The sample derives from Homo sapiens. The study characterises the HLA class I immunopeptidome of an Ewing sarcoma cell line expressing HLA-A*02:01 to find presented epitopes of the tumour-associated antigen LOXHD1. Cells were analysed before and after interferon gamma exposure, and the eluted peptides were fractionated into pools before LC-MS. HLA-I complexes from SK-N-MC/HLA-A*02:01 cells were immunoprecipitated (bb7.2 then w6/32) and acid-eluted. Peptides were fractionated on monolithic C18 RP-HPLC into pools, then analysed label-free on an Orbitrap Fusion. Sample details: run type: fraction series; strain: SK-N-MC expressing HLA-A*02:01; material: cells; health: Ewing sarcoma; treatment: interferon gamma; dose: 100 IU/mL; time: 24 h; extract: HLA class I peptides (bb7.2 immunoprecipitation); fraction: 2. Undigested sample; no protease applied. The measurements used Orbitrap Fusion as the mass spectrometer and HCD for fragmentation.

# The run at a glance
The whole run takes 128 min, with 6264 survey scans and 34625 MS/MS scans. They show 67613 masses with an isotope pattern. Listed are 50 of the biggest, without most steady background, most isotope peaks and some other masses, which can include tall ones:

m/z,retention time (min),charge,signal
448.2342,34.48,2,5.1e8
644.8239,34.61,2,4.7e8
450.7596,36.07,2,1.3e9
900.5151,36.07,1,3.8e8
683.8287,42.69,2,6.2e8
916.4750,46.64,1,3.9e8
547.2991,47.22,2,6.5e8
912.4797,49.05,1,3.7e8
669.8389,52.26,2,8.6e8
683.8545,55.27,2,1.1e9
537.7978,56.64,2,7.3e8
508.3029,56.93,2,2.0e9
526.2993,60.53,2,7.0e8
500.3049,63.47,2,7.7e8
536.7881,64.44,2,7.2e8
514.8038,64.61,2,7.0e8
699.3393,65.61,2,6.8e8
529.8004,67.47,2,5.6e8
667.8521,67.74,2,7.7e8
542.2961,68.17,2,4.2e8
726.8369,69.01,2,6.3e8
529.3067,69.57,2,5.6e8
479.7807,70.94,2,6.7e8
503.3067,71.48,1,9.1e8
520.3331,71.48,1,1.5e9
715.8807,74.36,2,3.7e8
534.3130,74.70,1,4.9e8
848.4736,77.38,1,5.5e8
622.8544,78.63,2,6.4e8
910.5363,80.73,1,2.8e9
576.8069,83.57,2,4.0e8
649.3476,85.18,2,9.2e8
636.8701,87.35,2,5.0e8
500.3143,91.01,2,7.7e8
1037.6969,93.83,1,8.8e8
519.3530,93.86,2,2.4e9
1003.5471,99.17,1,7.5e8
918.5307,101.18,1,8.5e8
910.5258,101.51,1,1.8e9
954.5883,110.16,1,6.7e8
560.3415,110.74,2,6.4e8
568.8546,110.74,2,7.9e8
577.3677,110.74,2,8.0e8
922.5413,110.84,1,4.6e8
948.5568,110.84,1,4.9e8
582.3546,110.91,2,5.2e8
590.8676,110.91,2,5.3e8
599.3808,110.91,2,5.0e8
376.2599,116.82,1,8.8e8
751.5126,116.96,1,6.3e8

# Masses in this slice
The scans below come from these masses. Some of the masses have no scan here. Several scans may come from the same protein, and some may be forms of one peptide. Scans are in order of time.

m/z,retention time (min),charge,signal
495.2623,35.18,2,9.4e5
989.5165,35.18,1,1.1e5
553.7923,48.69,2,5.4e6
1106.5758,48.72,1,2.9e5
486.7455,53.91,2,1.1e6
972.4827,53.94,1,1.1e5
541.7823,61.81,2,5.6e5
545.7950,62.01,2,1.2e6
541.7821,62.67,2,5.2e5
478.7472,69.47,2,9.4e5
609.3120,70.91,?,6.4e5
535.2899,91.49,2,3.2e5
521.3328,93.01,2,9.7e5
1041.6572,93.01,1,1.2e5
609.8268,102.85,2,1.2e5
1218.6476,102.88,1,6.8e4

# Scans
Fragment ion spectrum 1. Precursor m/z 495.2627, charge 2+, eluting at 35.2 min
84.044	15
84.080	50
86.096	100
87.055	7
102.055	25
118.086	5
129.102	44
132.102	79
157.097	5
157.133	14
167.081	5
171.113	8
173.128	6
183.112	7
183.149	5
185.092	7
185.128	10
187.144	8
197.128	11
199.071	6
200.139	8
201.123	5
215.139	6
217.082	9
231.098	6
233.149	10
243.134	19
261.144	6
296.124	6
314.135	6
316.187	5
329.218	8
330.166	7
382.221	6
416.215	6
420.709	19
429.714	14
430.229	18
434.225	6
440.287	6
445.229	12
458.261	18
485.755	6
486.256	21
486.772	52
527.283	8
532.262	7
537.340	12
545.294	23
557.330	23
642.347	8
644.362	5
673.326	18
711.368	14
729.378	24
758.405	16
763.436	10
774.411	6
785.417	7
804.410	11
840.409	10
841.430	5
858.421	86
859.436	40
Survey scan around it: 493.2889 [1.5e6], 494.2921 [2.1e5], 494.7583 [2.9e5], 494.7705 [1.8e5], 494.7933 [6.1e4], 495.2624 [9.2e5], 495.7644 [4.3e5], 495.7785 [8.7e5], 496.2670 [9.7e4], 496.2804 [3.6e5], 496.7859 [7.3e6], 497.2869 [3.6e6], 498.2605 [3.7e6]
Match: KISESPSEI [0.99]
From: E3 ubiquitin-protein ligase HUWE1 (HUWE1, Q7Z6Z7)
Labelled peaks:
84.044	15	immonium E-H2O
84.080	50	immonium K-NH3
86.096	100	immonium L/I
87.055	7	unassigned
102.055	25	immonium E
118.086	5	unassigned
129.102	44	unassigned
132.102	79	y1
157.097	5	int. SP-CO
157.133	14	unassigned
167.081	5	int. SP-H2O
171.113	8	unassigned
173.128	6	int. IS-CO
183.112	7	int. IS-H2O
183.149	5	unassigned
185.092	7	int. SP
185.128	10	unassigned
187.144	8	unassigned
197.128	11	unassigned
199.071	6	int. SE-H2O
200.139	8	unassigned
201.123	5	int. IS
215.139	6	unassigned
217.082	9	int. SE
231.098	6	unassigned
233.149	10	unassigned
243.134	19	y2-H2O
261.144	6	y2
296.124	6	int. ESP-H2O
314.135	6	int. ESP
316.187	5	unassigned
329.218	8	b3
330.166	7	y3-H2O
382.221	6	unassigned
416.215	6	unassigned
420.709	19	b8-H2O 2+
429.714	14	b8 2+
430.229	18	unassigned
434.225	6	unassigned
440.287	6	unassigned
445.229	12	y4
458.261	18	b4
485.755	6	unassigned
486.256	21	precursor-H2O 2+
486.772	52	unassigned
527.283	8	b5-H2O
532.262	7	y5
537.340	12	unassigned
545.294	23	b5
557.330	23	unassigned
642.347	8	b6
644.362	5	unassigned
673.326	18	unassigned
711.368	14	b7-H2O
729.378	24	b7
758.405	16	unassigned
763.436	10	unassigned
774.411	6	unassigned
785.417	7	unassigned
804.410	11	unassigned
840.409	10	b8-H2O
841.430	5	unassigned
858.421	86	b8
859.436	40	unassigned
Probable second peptide in the scan: KVTEVSNTL [z=2] - y2 at 233.149 | y4 at 434.225 | b5 at 557.330 | b6 at 644.362 | b7 at 758.405

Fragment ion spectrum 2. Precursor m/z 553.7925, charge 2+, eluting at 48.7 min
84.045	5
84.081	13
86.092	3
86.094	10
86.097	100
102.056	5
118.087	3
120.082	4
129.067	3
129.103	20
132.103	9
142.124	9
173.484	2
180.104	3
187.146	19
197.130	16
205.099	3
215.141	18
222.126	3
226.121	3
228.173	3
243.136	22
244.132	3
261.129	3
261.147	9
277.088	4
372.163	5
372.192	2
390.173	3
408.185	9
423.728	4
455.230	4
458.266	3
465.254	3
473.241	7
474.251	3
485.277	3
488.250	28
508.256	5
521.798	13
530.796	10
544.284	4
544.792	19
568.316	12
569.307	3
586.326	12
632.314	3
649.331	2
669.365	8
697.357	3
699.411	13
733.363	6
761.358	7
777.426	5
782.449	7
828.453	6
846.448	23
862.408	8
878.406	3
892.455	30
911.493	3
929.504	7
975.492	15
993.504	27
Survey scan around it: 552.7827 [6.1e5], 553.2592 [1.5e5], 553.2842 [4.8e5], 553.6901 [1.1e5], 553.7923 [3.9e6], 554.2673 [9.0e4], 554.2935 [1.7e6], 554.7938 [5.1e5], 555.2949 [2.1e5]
Match: ITDKQLM[+15.9949]EI [0.99]
From: E3 ubiquitin-protein ligase HUWE1 (HUWE1, Q7Z6Z7)
Labelled peaks:
84.045	5	immonium E-H2O
84.081	13	immonium K-NH3
86.092	3	unassigned
86.094	10	unassigned
86.097	100	immonium L/I
102.056	5	immonium E
118.087	3	unassigned
120.082	4	unassigned
129.067	3	unassigned
129.103	20	unassigned
132.103	9	y1
142.124	9	unassigned
173.484	2	unassigned
180.104	3	unassigned
187.146	19	a2
197.130	16	b2-H2O
205.099	3	unassigned
215.141	18	b2
222.126	3	unassigned
226.121	3	unassigned
228.173	3	unassigned
243.136	22	y2-H2O
244.132	3	int. DK
261.129	3	int. LM[+15.9949]
261.147	9	y2
277.088	4	int. M[+15.9949]E
372.163	5	unassigned
372.192	2	int. DKQ
390.173	3	y3-H2O
408.185	9	y3
423.728	4	b7 2+
455.230	4	unassigned
458.266	3	b4
465.254	3	unassigned
473.241	7	int. TDKQ
474.251	3	unassigned
485.277	3	int. DKQL
488.250	28	b8 2+
508.256	5	unassigned
521.798	13	precursor-CH4SO 2+
530.796	10	unassigned
544.284	4	unassigned
544.792	19	precursor-H2O 2+
568.316	12	b5-H2O
569.307	3	unassigned
586.326	12	b5
632.314	3	unassigned
649.331	2	y5
669.365	8	unassigned
697.357	3	unassigned
699.411	13	b6
733.363	6	unassigned
761.358	7	unassigned
777.426	5	y6
782.449	7	b7-CH4SO
828.453	6	y7-CH4SO
846.448	23	b7
862.408	8	unassigned
878.406	3	unassigned
892.455	30	y7
911.493	3	b8-CH4SO
929.504	7	y8-CH4SO
975.492	15	b8
993.504	27	y8

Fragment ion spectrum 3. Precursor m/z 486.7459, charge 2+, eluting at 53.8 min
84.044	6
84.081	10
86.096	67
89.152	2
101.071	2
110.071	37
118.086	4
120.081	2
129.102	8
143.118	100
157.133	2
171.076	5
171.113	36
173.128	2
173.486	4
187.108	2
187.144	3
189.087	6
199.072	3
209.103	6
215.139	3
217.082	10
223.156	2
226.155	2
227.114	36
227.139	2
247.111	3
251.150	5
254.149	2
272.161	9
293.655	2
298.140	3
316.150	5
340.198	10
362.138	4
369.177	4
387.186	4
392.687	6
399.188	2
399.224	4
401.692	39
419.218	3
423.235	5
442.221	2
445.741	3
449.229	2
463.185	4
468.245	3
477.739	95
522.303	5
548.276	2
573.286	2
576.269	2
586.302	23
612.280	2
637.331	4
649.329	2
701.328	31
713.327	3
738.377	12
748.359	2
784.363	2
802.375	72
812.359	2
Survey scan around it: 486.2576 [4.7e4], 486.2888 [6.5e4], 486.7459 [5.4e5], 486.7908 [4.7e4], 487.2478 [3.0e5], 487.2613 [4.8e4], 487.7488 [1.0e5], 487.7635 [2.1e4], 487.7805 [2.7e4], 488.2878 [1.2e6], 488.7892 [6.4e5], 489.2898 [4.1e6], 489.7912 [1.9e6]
Match: GLTDVM[+15.9949]LHA [0.99]
From: E3 ubiquitin-protein ligase HUWE1 (HUWE1, Q7Z6Z7)
Labelled peaks:
84.044	6	unassigned
84.081	10	unassigned
86.096	67	immonium L/I
89.152	2	unassigned
101.071	2	unassigned
110.071	37	immonium H
118.086	4	unassigned
120.081	2	unassigned
129.102	8	unassigned
143.118	100	a2
157.133	2	unassigned
171.076	5	unassigned
171.113	36	b2
173.128	2	unassigned
173.486	4	unassigned
187.108	2	unassigned
187.144	3	int. LT-CO
189.087	6	int. TD-CO
199.072	3	int. TD-H2O
209.103	6	y2-H2O
215.139	3	int. LT
217.082	10	int. TD
223.156	2	int. LH-CO
226.155	2	unassigned
227.114	36	y2
227.139	2	unassigned
247.111	3	int. VM[+15.9949]
251.150	5	int. LH
254.149	2	b3-H2O
272.161	9	b3
293.655	2	y5 2+
298.140	3	int. TDV-H2O
316.150	5	int. TDV
340.198	10	y3
362.138	4	int. DVM[+15.9949]
369.177	4	b4-H2O
387.186	4	b4
392.687	6	y7-H2O 2+
399.188	2	unassigned
399.224	4	unassigned
401.692	39	y7 2+
419.218	3	unassigned
423.235	5	y4-CH4SO
442.221	2	b8 2+
445.741	3	unassigned
449.229	2	y8-H2O 2+
463.185	4	int. TDVM[+15.9949]
468.245	3	b5-H2O
477.739	95	precursor-H2O 2+
522.303	5	y5-CH4SO
548.276	2	unassigned
573.286	2	unassigned
576.269	2	unassigned
586.302	23	y5
612.280	2	unassigned
637.331	4	y6-CH4SO
649.329	2	unassigned
701.328	31	y6
713.327	3	unassigned
738.377	12	y7-CH4SO
748.359	2	unassigned
784.363	2	y7-H2O
802.375	72	y7
812.359	2	unassigned

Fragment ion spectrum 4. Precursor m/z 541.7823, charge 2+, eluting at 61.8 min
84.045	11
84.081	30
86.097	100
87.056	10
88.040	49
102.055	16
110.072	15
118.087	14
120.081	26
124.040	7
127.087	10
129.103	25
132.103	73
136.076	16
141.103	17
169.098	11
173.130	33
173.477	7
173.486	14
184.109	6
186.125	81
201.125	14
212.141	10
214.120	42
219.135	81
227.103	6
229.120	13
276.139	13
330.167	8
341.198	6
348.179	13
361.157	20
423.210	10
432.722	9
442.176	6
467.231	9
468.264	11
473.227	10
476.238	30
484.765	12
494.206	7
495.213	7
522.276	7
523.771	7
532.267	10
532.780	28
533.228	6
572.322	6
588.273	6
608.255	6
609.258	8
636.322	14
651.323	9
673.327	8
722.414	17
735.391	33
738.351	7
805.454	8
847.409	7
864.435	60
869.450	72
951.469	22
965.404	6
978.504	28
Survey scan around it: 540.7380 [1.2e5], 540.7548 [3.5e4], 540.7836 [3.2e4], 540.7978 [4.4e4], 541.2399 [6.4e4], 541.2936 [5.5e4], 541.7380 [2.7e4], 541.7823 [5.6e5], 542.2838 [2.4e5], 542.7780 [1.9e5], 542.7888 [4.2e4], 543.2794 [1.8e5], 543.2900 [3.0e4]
Match: NVM[+15.9949]KFVESI [0.99]
From: E3 ubiquitin-protein ligase HUWE1 (HUWE1, Q7Z6Z7)
Labelled peaks:
84.045	11	immonium E-H2O
84.081	30	immonium K-NH3
86.097	100	immonium L/I
87.056	10	a1
88.040	49	unassigned
102.055	16	immonium E
110.072	15	unassigned
118.087	14	unassigned
120.081	26	immonium F
124.040	7	unassigned
127.087	10	unassigned
129.103	25	unassigned
132.103	73	y1
136.076	16	unassigned
141.103	17	unassigned
169.098	11	unassigned
173.130	33	unassigned
173.477	7	unassigned
173.486	14	unassigned
184.109	6	unassigned
186.125	81	a2
201.125	14	y2-H2O
212.141	10	unassigned
214.120	42	b2
219.135	81	y2
227.103	6	unassigned
229.120	13	int. VE
276.139	13	int. M[+15.9949]K
330.167	8	y3-H2O
341.198	6	unassigned
348.179	13	y3
361.157	20	b3
423.210	10	int. M[+15.9949]KF
432.722	9	b7 2+
442.176	6	unassigned
467.231	9	b8-H2O 2+
468.264	11	unassigned
473.227	10	unassigned
476.238	30	b8 2+
484.765	12	y8 2+
494.206	7	unassigned
495.213	7	unassigned
522.276	7	int. VM[+15.9949]KF
523.771	7	unassigned
532.267	10	unassigned
532.780	28	precursor-H2O 2+
533.228	6	unassigned
572.322	6	b5-CH4SO
588.273	6	unassigned
608.255	6	unassigned
609.258	8	unassigned
636.322	14	b5
651.323	9	unassigned
673.327	8	unassigned
722.414	17	y6
735.391	33	b6
738.351	7	unassigned
805.454	8	y7-CH4SO
847.409	7	b7-NH3
864.435	60	b7
869.450	72	y7
951.469	22	b8
965.404	6	unassigned
978.504	28	unassigned

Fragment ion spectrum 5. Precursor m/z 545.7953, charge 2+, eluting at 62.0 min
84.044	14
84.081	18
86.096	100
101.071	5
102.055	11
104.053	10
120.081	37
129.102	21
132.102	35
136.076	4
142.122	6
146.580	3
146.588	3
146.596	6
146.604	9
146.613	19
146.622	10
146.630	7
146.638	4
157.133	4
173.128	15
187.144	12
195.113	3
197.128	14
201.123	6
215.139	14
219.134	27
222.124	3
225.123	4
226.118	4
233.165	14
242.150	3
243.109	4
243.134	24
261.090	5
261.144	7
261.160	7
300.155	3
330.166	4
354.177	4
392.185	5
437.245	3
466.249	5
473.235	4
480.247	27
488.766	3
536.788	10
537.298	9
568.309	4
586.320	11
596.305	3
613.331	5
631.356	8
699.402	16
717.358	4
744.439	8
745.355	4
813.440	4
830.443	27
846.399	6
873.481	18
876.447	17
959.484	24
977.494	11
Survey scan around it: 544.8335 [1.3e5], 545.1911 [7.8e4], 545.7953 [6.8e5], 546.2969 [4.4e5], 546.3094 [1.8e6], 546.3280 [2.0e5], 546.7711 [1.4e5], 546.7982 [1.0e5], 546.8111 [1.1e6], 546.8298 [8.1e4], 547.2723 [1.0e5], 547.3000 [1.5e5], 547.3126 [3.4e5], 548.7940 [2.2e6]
Against scan 2, this peptide measures about 15.99 Da lighter. The peaks in common include scan 2's b2, b5, b6, y1 and y2. Moved by the same mass, divided by the ion's charge: that scan's b7 to 830.443, b8 to 959.484, b8 2+ to 480.247, y3 to 392.185, y7 to 876.447.
Match: ITDKQLMEI [0.99]
From: E3 ubiquitin-protein ligase HUWE1 (HUWE1, Q7Z6Z7)
Labelled peaks:
84.044	14	immonium E-H2O
84.081	18	immonium K-NH3
86.096	100	immonium L/I
101.071	5	immonium Q
102.055	11	immonium E
104.053	10	immonium M
120.081	37	unassigned
129.102	21	unassigned
132.102	35	y1
136.076	4	unassigned
142.122	6	unassigned
146.580	3	unassigned
146.588	3	unassigned
146.596	6	unassigned
146.604	9	unassigned
146.613	19	unassigned
146.622	10	unassigned
146.630	7	unassigned
146.638	4	unassigned
157.133	4	unassigned
173.128	15	unassigned
187.144	12	a2
195.113	3	unassigned
197.128	14	b2-H2O
201.123	6	unassigned
215.139	14	b2
219.134	27	unassigned
222.124	3	unassigned
225.123	4	unassigned
226.118	4	unassigned
233.165	14	unassigned
242.150	3	int. QL
243.109	4	unassigned
243.134	24	y2-H2O
261.090	5	int. ME
261.144	7	y2
261.160	7	unassigned
300.155	3	unassigned
330.166	4	b3
354.177	4	unassigned
392.185	5	y3
437.245	3	unassigned
466.249	5	unassigned
473.235	4	int. TDKQ
480.247	27	b8 2+
488.766	3	unassigned
536.788	10	precursor-H2O 2+
537.298	9	unassigned
568.309	4	b5-H2O
586.320	11	b5
596.305	3	unassigned
613.331	5	unassigned
631.356	8	unassigned
699.402	16	b6
717.358	4	unassigned
744.439	8	unassigned
745.355	4	unassigned
813.440	4	unassigned
830.443	27	b7
846.399	6	unassigned
873.481	18	unassigned
876.447	17	y7
959.484	24	b8
977.494	11	y8

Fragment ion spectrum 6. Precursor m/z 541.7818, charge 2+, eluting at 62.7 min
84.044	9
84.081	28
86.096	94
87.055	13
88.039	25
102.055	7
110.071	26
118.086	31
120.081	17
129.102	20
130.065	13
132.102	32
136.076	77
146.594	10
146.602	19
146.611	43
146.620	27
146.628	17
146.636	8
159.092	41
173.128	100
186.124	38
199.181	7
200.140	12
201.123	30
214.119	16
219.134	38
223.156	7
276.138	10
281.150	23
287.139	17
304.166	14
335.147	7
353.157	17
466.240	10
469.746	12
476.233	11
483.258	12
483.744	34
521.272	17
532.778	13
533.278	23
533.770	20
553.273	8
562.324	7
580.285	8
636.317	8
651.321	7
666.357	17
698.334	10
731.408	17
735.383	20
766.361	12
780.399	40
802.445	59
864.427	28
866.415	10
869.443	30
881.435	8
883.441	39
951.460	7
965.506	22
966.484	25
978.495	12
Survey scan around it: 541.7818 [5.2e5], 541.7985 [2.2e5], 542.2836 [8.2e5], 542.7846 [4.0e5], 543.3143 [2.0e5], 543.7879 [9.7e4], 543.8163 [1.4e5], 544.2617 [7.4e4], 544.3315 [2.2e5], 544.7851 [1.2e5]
Same precursor as scan 4. Recurring here: that scan's b5, b6, b7, b8, b8 2+, y1, y2 and y7.
Match: NVM[+15.9949]KFVESI [0.99]
From: E3 ubiquitin-protein ligase HUWE1 (HUWE1, Q7Z6Z7)
Labelled peaks:
84.044	9	immonium E-H2O
84.081	28	immonium K-NH3
86.096	94	immonium L/I
87.055	13	a1
88.039	25	unassigned
102.055	7	immonium E
110.071	26	unassigned
118.086	31	unassigned
120.081	17	immonium F
129.102	20	unassigned
130.065	13	unassigned
132.102	32	y1
136.076	77	unassigned
146.594	10	unassigned
146.602	19	unassigned
146.611	43	unassigned
146.620	27	unassigned
146.628	17	unassigned
146.636	8	unassigned
159.092	41	unassigned
173.128	100	unassigned
186.124	38	a2
199.181	7	unassigned
200.140	12	unassigned
201.123	30	y2-H2O
214.119	16	b2
219.134	38	y2
223.156	7	unassigned
276.138	10	unassigned
281.150	23	unassigned
287.139	17	unassigned
304.166	14	unassigned
335.147	7	unassigned
353.157	17	unassigned
466.240	10	unassigned
469.746	12	unassigned
476.233	11	b8 2+
483.258	12	unassigned
483.744	34	unassigned
521.272	17	unassigned
532.778	13	precursor-H2O 2+
533.278	23	unassigned
533.770	20	unassigned
553.273	8	unassigned
562.324	7	unassigned
580.285	8	unassigned
636.317	8	b5
651.321	7	unassigned
666.357	17	unassigned
698.334	10	unassigned
731.408	17	unassigned
735.383	20	b6
766.361	12	unassigned
780.399	40	unassigned
802.445	59	unassigned
864.427	28	b7
866.415	10	unassigned
869.443	30	y7
881.435	8	unassigned
883.441	39	unassigned
951.460	7	b8
965.506	22	unassigned
966.484	25	unassigned
978.495	12	unassigned
Probable second peptide in the scan: SLSQHINWV [z=2] - y1 at 118.086 | y2 at 304.166 | b5 at 553.273 | b6 at 666.357 | b7 at 780.399 | y7 at 883.441 | b8 at 966.484

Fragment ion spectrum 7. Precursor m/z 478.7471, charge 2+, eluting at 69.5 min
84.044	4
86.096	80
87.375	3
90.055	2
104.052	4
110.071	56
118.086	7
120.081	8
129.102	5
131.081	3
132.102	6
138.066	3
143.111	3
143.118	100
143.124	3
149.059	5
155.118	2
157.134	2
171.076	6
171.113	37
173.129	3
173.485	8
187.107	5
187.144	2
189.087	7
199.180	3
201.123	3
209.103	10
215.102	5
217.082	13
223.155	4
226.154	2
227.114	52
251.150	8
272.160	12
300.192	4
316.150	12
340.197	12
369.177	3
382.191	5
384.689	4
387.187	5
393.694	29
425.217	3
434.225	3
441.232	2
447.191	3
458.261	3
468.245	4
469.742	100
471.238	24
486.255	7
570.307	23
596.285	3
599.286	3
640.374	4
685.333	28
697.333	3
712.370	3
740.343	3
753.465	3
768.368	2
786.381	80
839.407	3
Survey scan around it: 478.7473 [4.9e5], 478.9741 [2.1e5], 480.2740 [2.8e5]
Relative to scan 3, the neutral mass is about 16.00 Da lighter. The peaks in common include that scan's b2, b3, b4, y2 and y3. Moved by the same mass, divided by the ion's charge: that scan's b8 2+ to 434.225, y5 to 570.307, y6 to 685.333, y7 to 786.381, y7 2+ to 393.694.
Match: GLTDVMLHA [0.99]
From: E3 ubiquitin-protein ligase HUWE1 (HUWE1, Q7Z6Z7)
Labelled peaks:
84.044	4	unassigned
86.096	80	immonium L/I
87.375	3	unassigned
90.055	2	y1
104.052	4	immonium M
110.071	56	immonium H
118.086	7	unassigned
120.081	8	unassigned
129.102	5	unassigned
131.081	3	unassigned
132.102	6	unassigned
138.066	3	unassigned
143.111	3	unassigned
143.118	100	a2
143.124	3	unassigned
149.059	5	unassigned
155.118	2	unassigned
157.134	2	unassigned
171.076	6	unassigned
171.113	37	b2
173.129	3	unassigned
173.485	8	unassigned
187.107	5	int. DV-CO
187.144	2	unassigned
189.087	7	int. TD-CO
199.180	3	unassigned
201.123	3	unassigned
209.103	10	y2-H2O
215.102	5	int. DV
217.082	13	int. TD
223.155	4	int. LH-CO
226.154	2	unassigned
227.114	52	y2
251.150	8	int. LH
272.160	12	b3
300.192	4	unassigned
316.150	12	int. TDV
340.197	12	y3
369.177	3	b4-H2O
382.191	5	int. MLH
384.689	4	y7-H2O 2+
387.187	5	b4
393.694	29	y7 2+
425.217	3	b8-H2O 2+
434.225	3	b8 2+
441.232	2	y8-H2O 2+
447.191	3	int. TDVM
458.261	3	a5
468.245	4	b5-H2O
469.742	100	precursor-H2O 2+
471.238	24	y4
486.255	7	b5
570.307	23	y5
596.285	3	unassigned
599.286	3	b6-H2O
640.374	4	unassigned
685.333	28	y6
697.333	3	unassigned
712.370	3	b7-H2O
740.343	3	unassigned
753.465	3	unassigned
768.368	2	y7-H2O
786.381	80	y7
839.407	3	unassigned

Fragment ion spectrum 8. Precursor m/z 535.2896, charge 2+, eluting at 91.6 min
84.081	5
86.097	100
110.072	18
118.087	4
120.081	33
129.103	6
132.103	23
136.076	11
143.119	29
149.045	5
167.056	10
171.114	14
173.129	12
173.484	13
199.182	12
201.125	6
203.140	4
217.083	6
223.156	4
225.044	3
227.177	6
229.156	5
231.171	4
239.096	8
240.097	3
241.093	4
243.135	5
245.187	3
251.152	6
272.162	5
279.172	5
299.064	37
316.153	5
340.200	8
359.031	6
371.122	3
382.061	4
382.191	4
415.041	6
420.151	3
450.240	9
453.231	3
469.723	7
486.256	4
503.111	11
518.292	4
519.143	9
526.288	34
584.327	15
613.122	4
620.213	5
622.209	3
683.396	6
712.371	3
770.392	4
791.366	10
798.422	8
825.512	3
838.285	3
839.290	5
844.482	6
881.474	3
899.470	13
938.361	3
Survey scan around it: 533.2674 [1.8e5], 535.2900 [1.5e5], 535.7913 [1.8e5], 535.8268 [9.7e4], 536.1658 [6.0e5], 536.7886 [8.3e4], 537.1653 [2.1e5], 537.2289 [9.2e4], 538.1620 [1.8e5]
Compared with scan 7, this peptide measures about 113.08 Da heavier. Recurring here: that scan's b2, b3 and b5. Moved by the same mass: that scan's y1 to 203.140 (y2 here), y2 to 340.200 (y3 here), y4 to 584.327 (y5 here), y5 to 683.396 (y6 here), y6 to 798.422 (y7 here).
Match: GLTDVMLHAL [0.99]
From: E3 ubiquitin-protein ligase HUWE1 (HUWE1, Q7Z6Z7)
Labelled peaks:
84.081	5	unassigned
86.097	100	immonium L/I
110.072	18	immonium H
118.087	4	unassigned
120.081	33	unassigned
129.103	6	unassigned
132.103	23	y1
136.076	11	unassigned
143.119	29	a2
149.045	5	unassigned
167.056	10	unassigned
171.114	14	b2
173.129	12	unassigned
173.484	13	unassigned
199.182	12	unassigned
201.125	6	unassigned
203.140	4	y2
217.083	6	int. TD
223.156	4	int. LH-CO
225.044	3	unassigned
227.177	6	unassigned
229.156	5	unassigned
231.171	4	unassigned
239.096	8	unassigned
240.097	3	unassigned
241.093	4	unassigned
243.135	5	unassigned
245.187	3	unassigned
251.152	6	int. LH
272.162	5	b3
279.172	5	unassigned
299.064	37	unassigned
316.153	5	int. TDV
340.200	8	y3
359.031	6	unassigned
371.122	3	unassigned
382.061	4	unassigned
382.191	4	int. MLH
415.041	6	unassigned
420.151	3	unassigned
450.240	9	y8 2+
453.231	3	int. MLHA
469.723	7	unassigned
486.256	4	b5
503.111	11	unassigned
518.292	4	unassigned
519.143	9	unassigned
526.288	34	precursor-H2O 2+
584.327	15	y5
613.122	4	unassigned
620.213	5	unassigned
622.209	3	unassigned
683.396	6	y6
712.371	3	b7-H2O
770.392	4	unassigned
791.366	10	unassigned
798.422	8	y7
825.512	3	unassigned
838.285	3	unassigned
839.290	5	unassigned
844.482	6	unassigned
881.474	3	unassigned
899.470	13	y8
938.361	3	unassigned

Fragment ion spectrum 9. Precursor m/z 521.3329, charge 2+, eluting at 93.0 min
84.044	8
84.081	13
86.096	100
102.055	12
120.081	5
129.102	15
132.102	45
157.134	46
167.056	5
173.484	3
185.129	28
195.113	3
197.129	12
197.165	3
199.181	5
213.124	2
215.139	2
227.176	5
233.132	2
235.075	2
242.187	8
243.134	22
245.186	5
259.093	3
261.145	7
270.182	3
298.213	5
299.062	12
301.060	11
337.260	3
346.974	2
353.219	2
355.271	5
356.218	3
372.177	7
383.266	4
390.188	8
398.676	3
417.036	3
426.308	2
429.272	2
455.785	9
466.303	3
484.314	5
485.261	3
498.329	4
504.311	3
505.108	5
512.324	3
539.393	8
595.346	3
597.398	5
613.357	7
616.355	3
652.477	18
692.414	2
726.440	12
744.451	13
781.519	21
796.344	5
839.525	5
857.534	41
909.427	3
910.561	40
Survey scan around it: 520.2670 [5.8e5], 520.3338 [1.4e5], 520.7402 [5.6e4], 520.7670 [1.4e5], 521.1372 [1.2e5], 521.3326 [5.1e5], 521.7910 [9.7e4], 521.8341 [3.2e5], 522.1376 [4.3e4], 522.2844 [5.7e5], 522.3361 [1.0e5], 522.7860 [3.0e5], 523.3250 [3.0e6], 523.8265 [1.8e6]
Match: AIIKLLEEI [0.99]
From: E3 ubiquitin-protein ligase HUWE1 (HUWE1, Q7Z6Z7)
Labelled peaks:
84.044	8	immonium E-H2O
84.081	13	immonium K-NH3
86.096	100	immonium L/I
102.055	12	immonium E
120.081	5	unassigned
129.102	15	unassigned
132.102	45	y1
157.134	46	a2
167.056	5	unassigned
173.484	3	unassigned
185.129	28	b2
195.113	3	unassigned
197.129	12	unassigned
197.165	3	unassigned
199.181	5	int. II-CO
213.124	2	unassigned
215.139	2	unassigned
227.176	5	int. II
233.132	2	unassigned
235.075	2	unassigned
242.187	8	int. IK
243.134	22	y2-H2O
245.186	5	unassigned
259.093	3	int. EE
261.145	7	y2
270.182	3	unassigned
298.213	5	b3
299.062	12	unassigned
301.060	11	unassigned
337.260	3	unassigned
346.974	2	unassigned
353.219	2	unassigned
355.271	5	int. IIK
356.218	3	int. LLE
372.177	7	y3-H2O
383.266	4	unassigned
390.188	8	y3
398.676	3	unassigned
417.036	3	unassigned
426.308	2	b4
429.272	2	y7 2+
455.785	9	b8 2+
466.303	3	unassigned
484.314	5	int. KLLE
485.261	3	y4-H2O
498.329	4	unassigned
504.311	3	unassigned
505.108	5	unassigned
512.324	3	precursor-H2O 2+
539.393	8	b5
595.346	3	unassigned
597.398	5	unassigned
613.357	7	unassigned
616.355	3	y5
652.477	18	b6
692.414	2	unassigned
726.440	12	y6-H2O
744.451	13	y6
781.519	21	b7
796.344	5	unassigned
839.525	5	y7-H2O
857.534	41	y7
909.427	3	unassigned
910.561	40	b8

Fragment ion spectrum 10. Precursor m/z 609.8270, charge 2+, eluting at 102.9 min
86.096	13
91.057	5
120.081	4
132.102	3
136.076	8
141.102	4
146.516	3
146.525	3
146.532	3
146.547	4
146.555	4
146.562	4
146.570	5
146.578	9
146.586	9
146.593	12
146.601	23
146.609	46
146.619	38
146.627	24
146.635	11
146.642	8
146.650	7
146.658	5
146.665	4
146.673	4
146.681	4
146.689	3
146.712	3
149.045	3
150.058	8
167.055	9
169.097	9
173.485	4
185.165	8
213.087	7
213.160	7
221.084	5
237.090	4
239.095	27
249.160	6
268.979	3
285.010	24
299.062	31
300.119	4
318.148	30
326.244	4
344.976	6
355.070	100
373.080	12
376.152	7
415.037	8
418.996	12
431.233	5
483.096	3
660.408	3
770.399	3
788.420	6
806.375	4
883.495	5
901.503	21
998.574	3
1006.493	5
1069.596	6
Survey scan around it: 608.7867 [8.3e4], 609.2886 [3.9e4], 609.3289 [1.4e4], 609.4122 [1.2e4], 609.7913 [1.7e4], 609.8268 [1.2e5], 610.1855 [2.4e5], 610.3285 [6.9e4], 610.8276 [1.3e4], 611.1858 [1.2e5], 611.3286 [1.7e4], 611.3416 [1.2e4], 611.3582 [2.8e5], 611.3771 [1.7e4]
Match: VLLSPDYLPAM [0.99]
From: E3 ubiquitin-protein ligase HUWE1 (HUWE1, Q7Z6Z7)
Labelled peaks:
86.096	13	immonium L/I
91.057	5	unassigned
120.081	4	unassigned
132.102	3	unassigned
136.076	8	immonium Y
141.102	4	unassigned
146.516	3	unassigned
146.525	3	unassigned
146.532	3	unassigned
146.547	4	unassigned
146.555	4	unassigned
146.562	4	unassigned
146.570	5	unassigned
146.578	9	unassigned
146.586	9	unassigned
146.593	12	unassigned
146.601	23	unassigned
146.609	46	unassigned
146.619	38	unassigned
146.627	24	unassigned
146.635	11	unassigned
146.642	8	unassigned
146.650	7	unassigned
146.658	5	unassigned
146.665	4	unassigned
146.673	4	unassigned
146.681	4	unassigned
146.689	3	unassigned
146.712	3	unassigned
149.045	3	unassigned
150.058	8	y1
167.055	9	unassigned
169.097	9	unassigned
173.485	4	unassigned
185.165	8	a2
213.087	7	unassigned
213.160	7	b2
221.084	5	unassigned
237.090	4	unassigned
239.095	27	unassigned
249.160	6	unassigned
268.979	3	unassigned
285.010	24	unassigned
299.062	31	unassigned
300.119	4	int. SPD
318.148	30	y3
326.244	4	b3
344.976	6	unassigned
355.070	100	unassigned
373.080	12	unassigned
376.152	7	int. PDY
415.037	8	unassigned
418.996	12	unassigned
431.233	5	y4
483.096	3	unassigned
660.408	3	unassigned
770.399	3	unassigned
788.420	6	b7
806.375	4	y7
883.495	5	b8-H2O
901.503	21	b8
998.574	3	unassigned
1006.493	5	y9
1069.596	6	b10

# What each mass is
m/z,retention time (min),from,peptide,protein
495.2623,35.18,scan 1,KISESPSEI,HUWE1
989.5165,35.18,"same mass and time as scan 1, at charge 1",KISESPSEI,HUWE1
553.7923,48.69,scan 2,ITDKQLM[+15.9949]EI,HUWE1
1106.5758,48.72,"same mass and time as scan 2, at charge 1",ITDKQLM[+15.9949]EI,HUWE1
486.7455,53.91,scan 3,GLTDVM[+15.9949]LHA,HUWE1
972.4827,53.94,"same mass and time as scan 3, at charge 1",GLTDVM[+15.9949]LHA,HUWE1
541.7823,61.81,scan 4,NVM[+15.9949]KFVESI,HUWE1
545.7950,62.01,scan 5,ITDKQLMEI,HUWE1
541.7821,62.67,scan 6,NVM[+15.9949]KFVESI,HUWE1
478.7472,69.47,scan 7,GLTDVMLHA,HUWE1
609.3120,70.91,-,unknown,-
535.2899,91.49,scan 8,GLTDVMLHAL,HUWE1
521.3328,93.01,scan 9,AIIKLLEEI,HUWE1
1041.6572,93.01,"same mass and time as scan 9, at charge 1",AIIKLLEEI,HUWE1
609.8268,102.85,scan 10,VLLSPDYLPAM,HUWE1
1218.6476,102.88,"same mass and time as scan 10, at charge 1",VLLSPDYLPAM,HUWE1

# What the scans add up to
- Scans 1, 2, 3, 4, 5, 6, 7, 8, 9 and 10: 7 peptides of E3 ubiquitin-protein ligase HUWE1 (HUWE1, Q7Z6Z7). These scans cover residues 231-239, 315-323, 580-589, 633-643, 680-688 and 772-780 of its 4374 residues.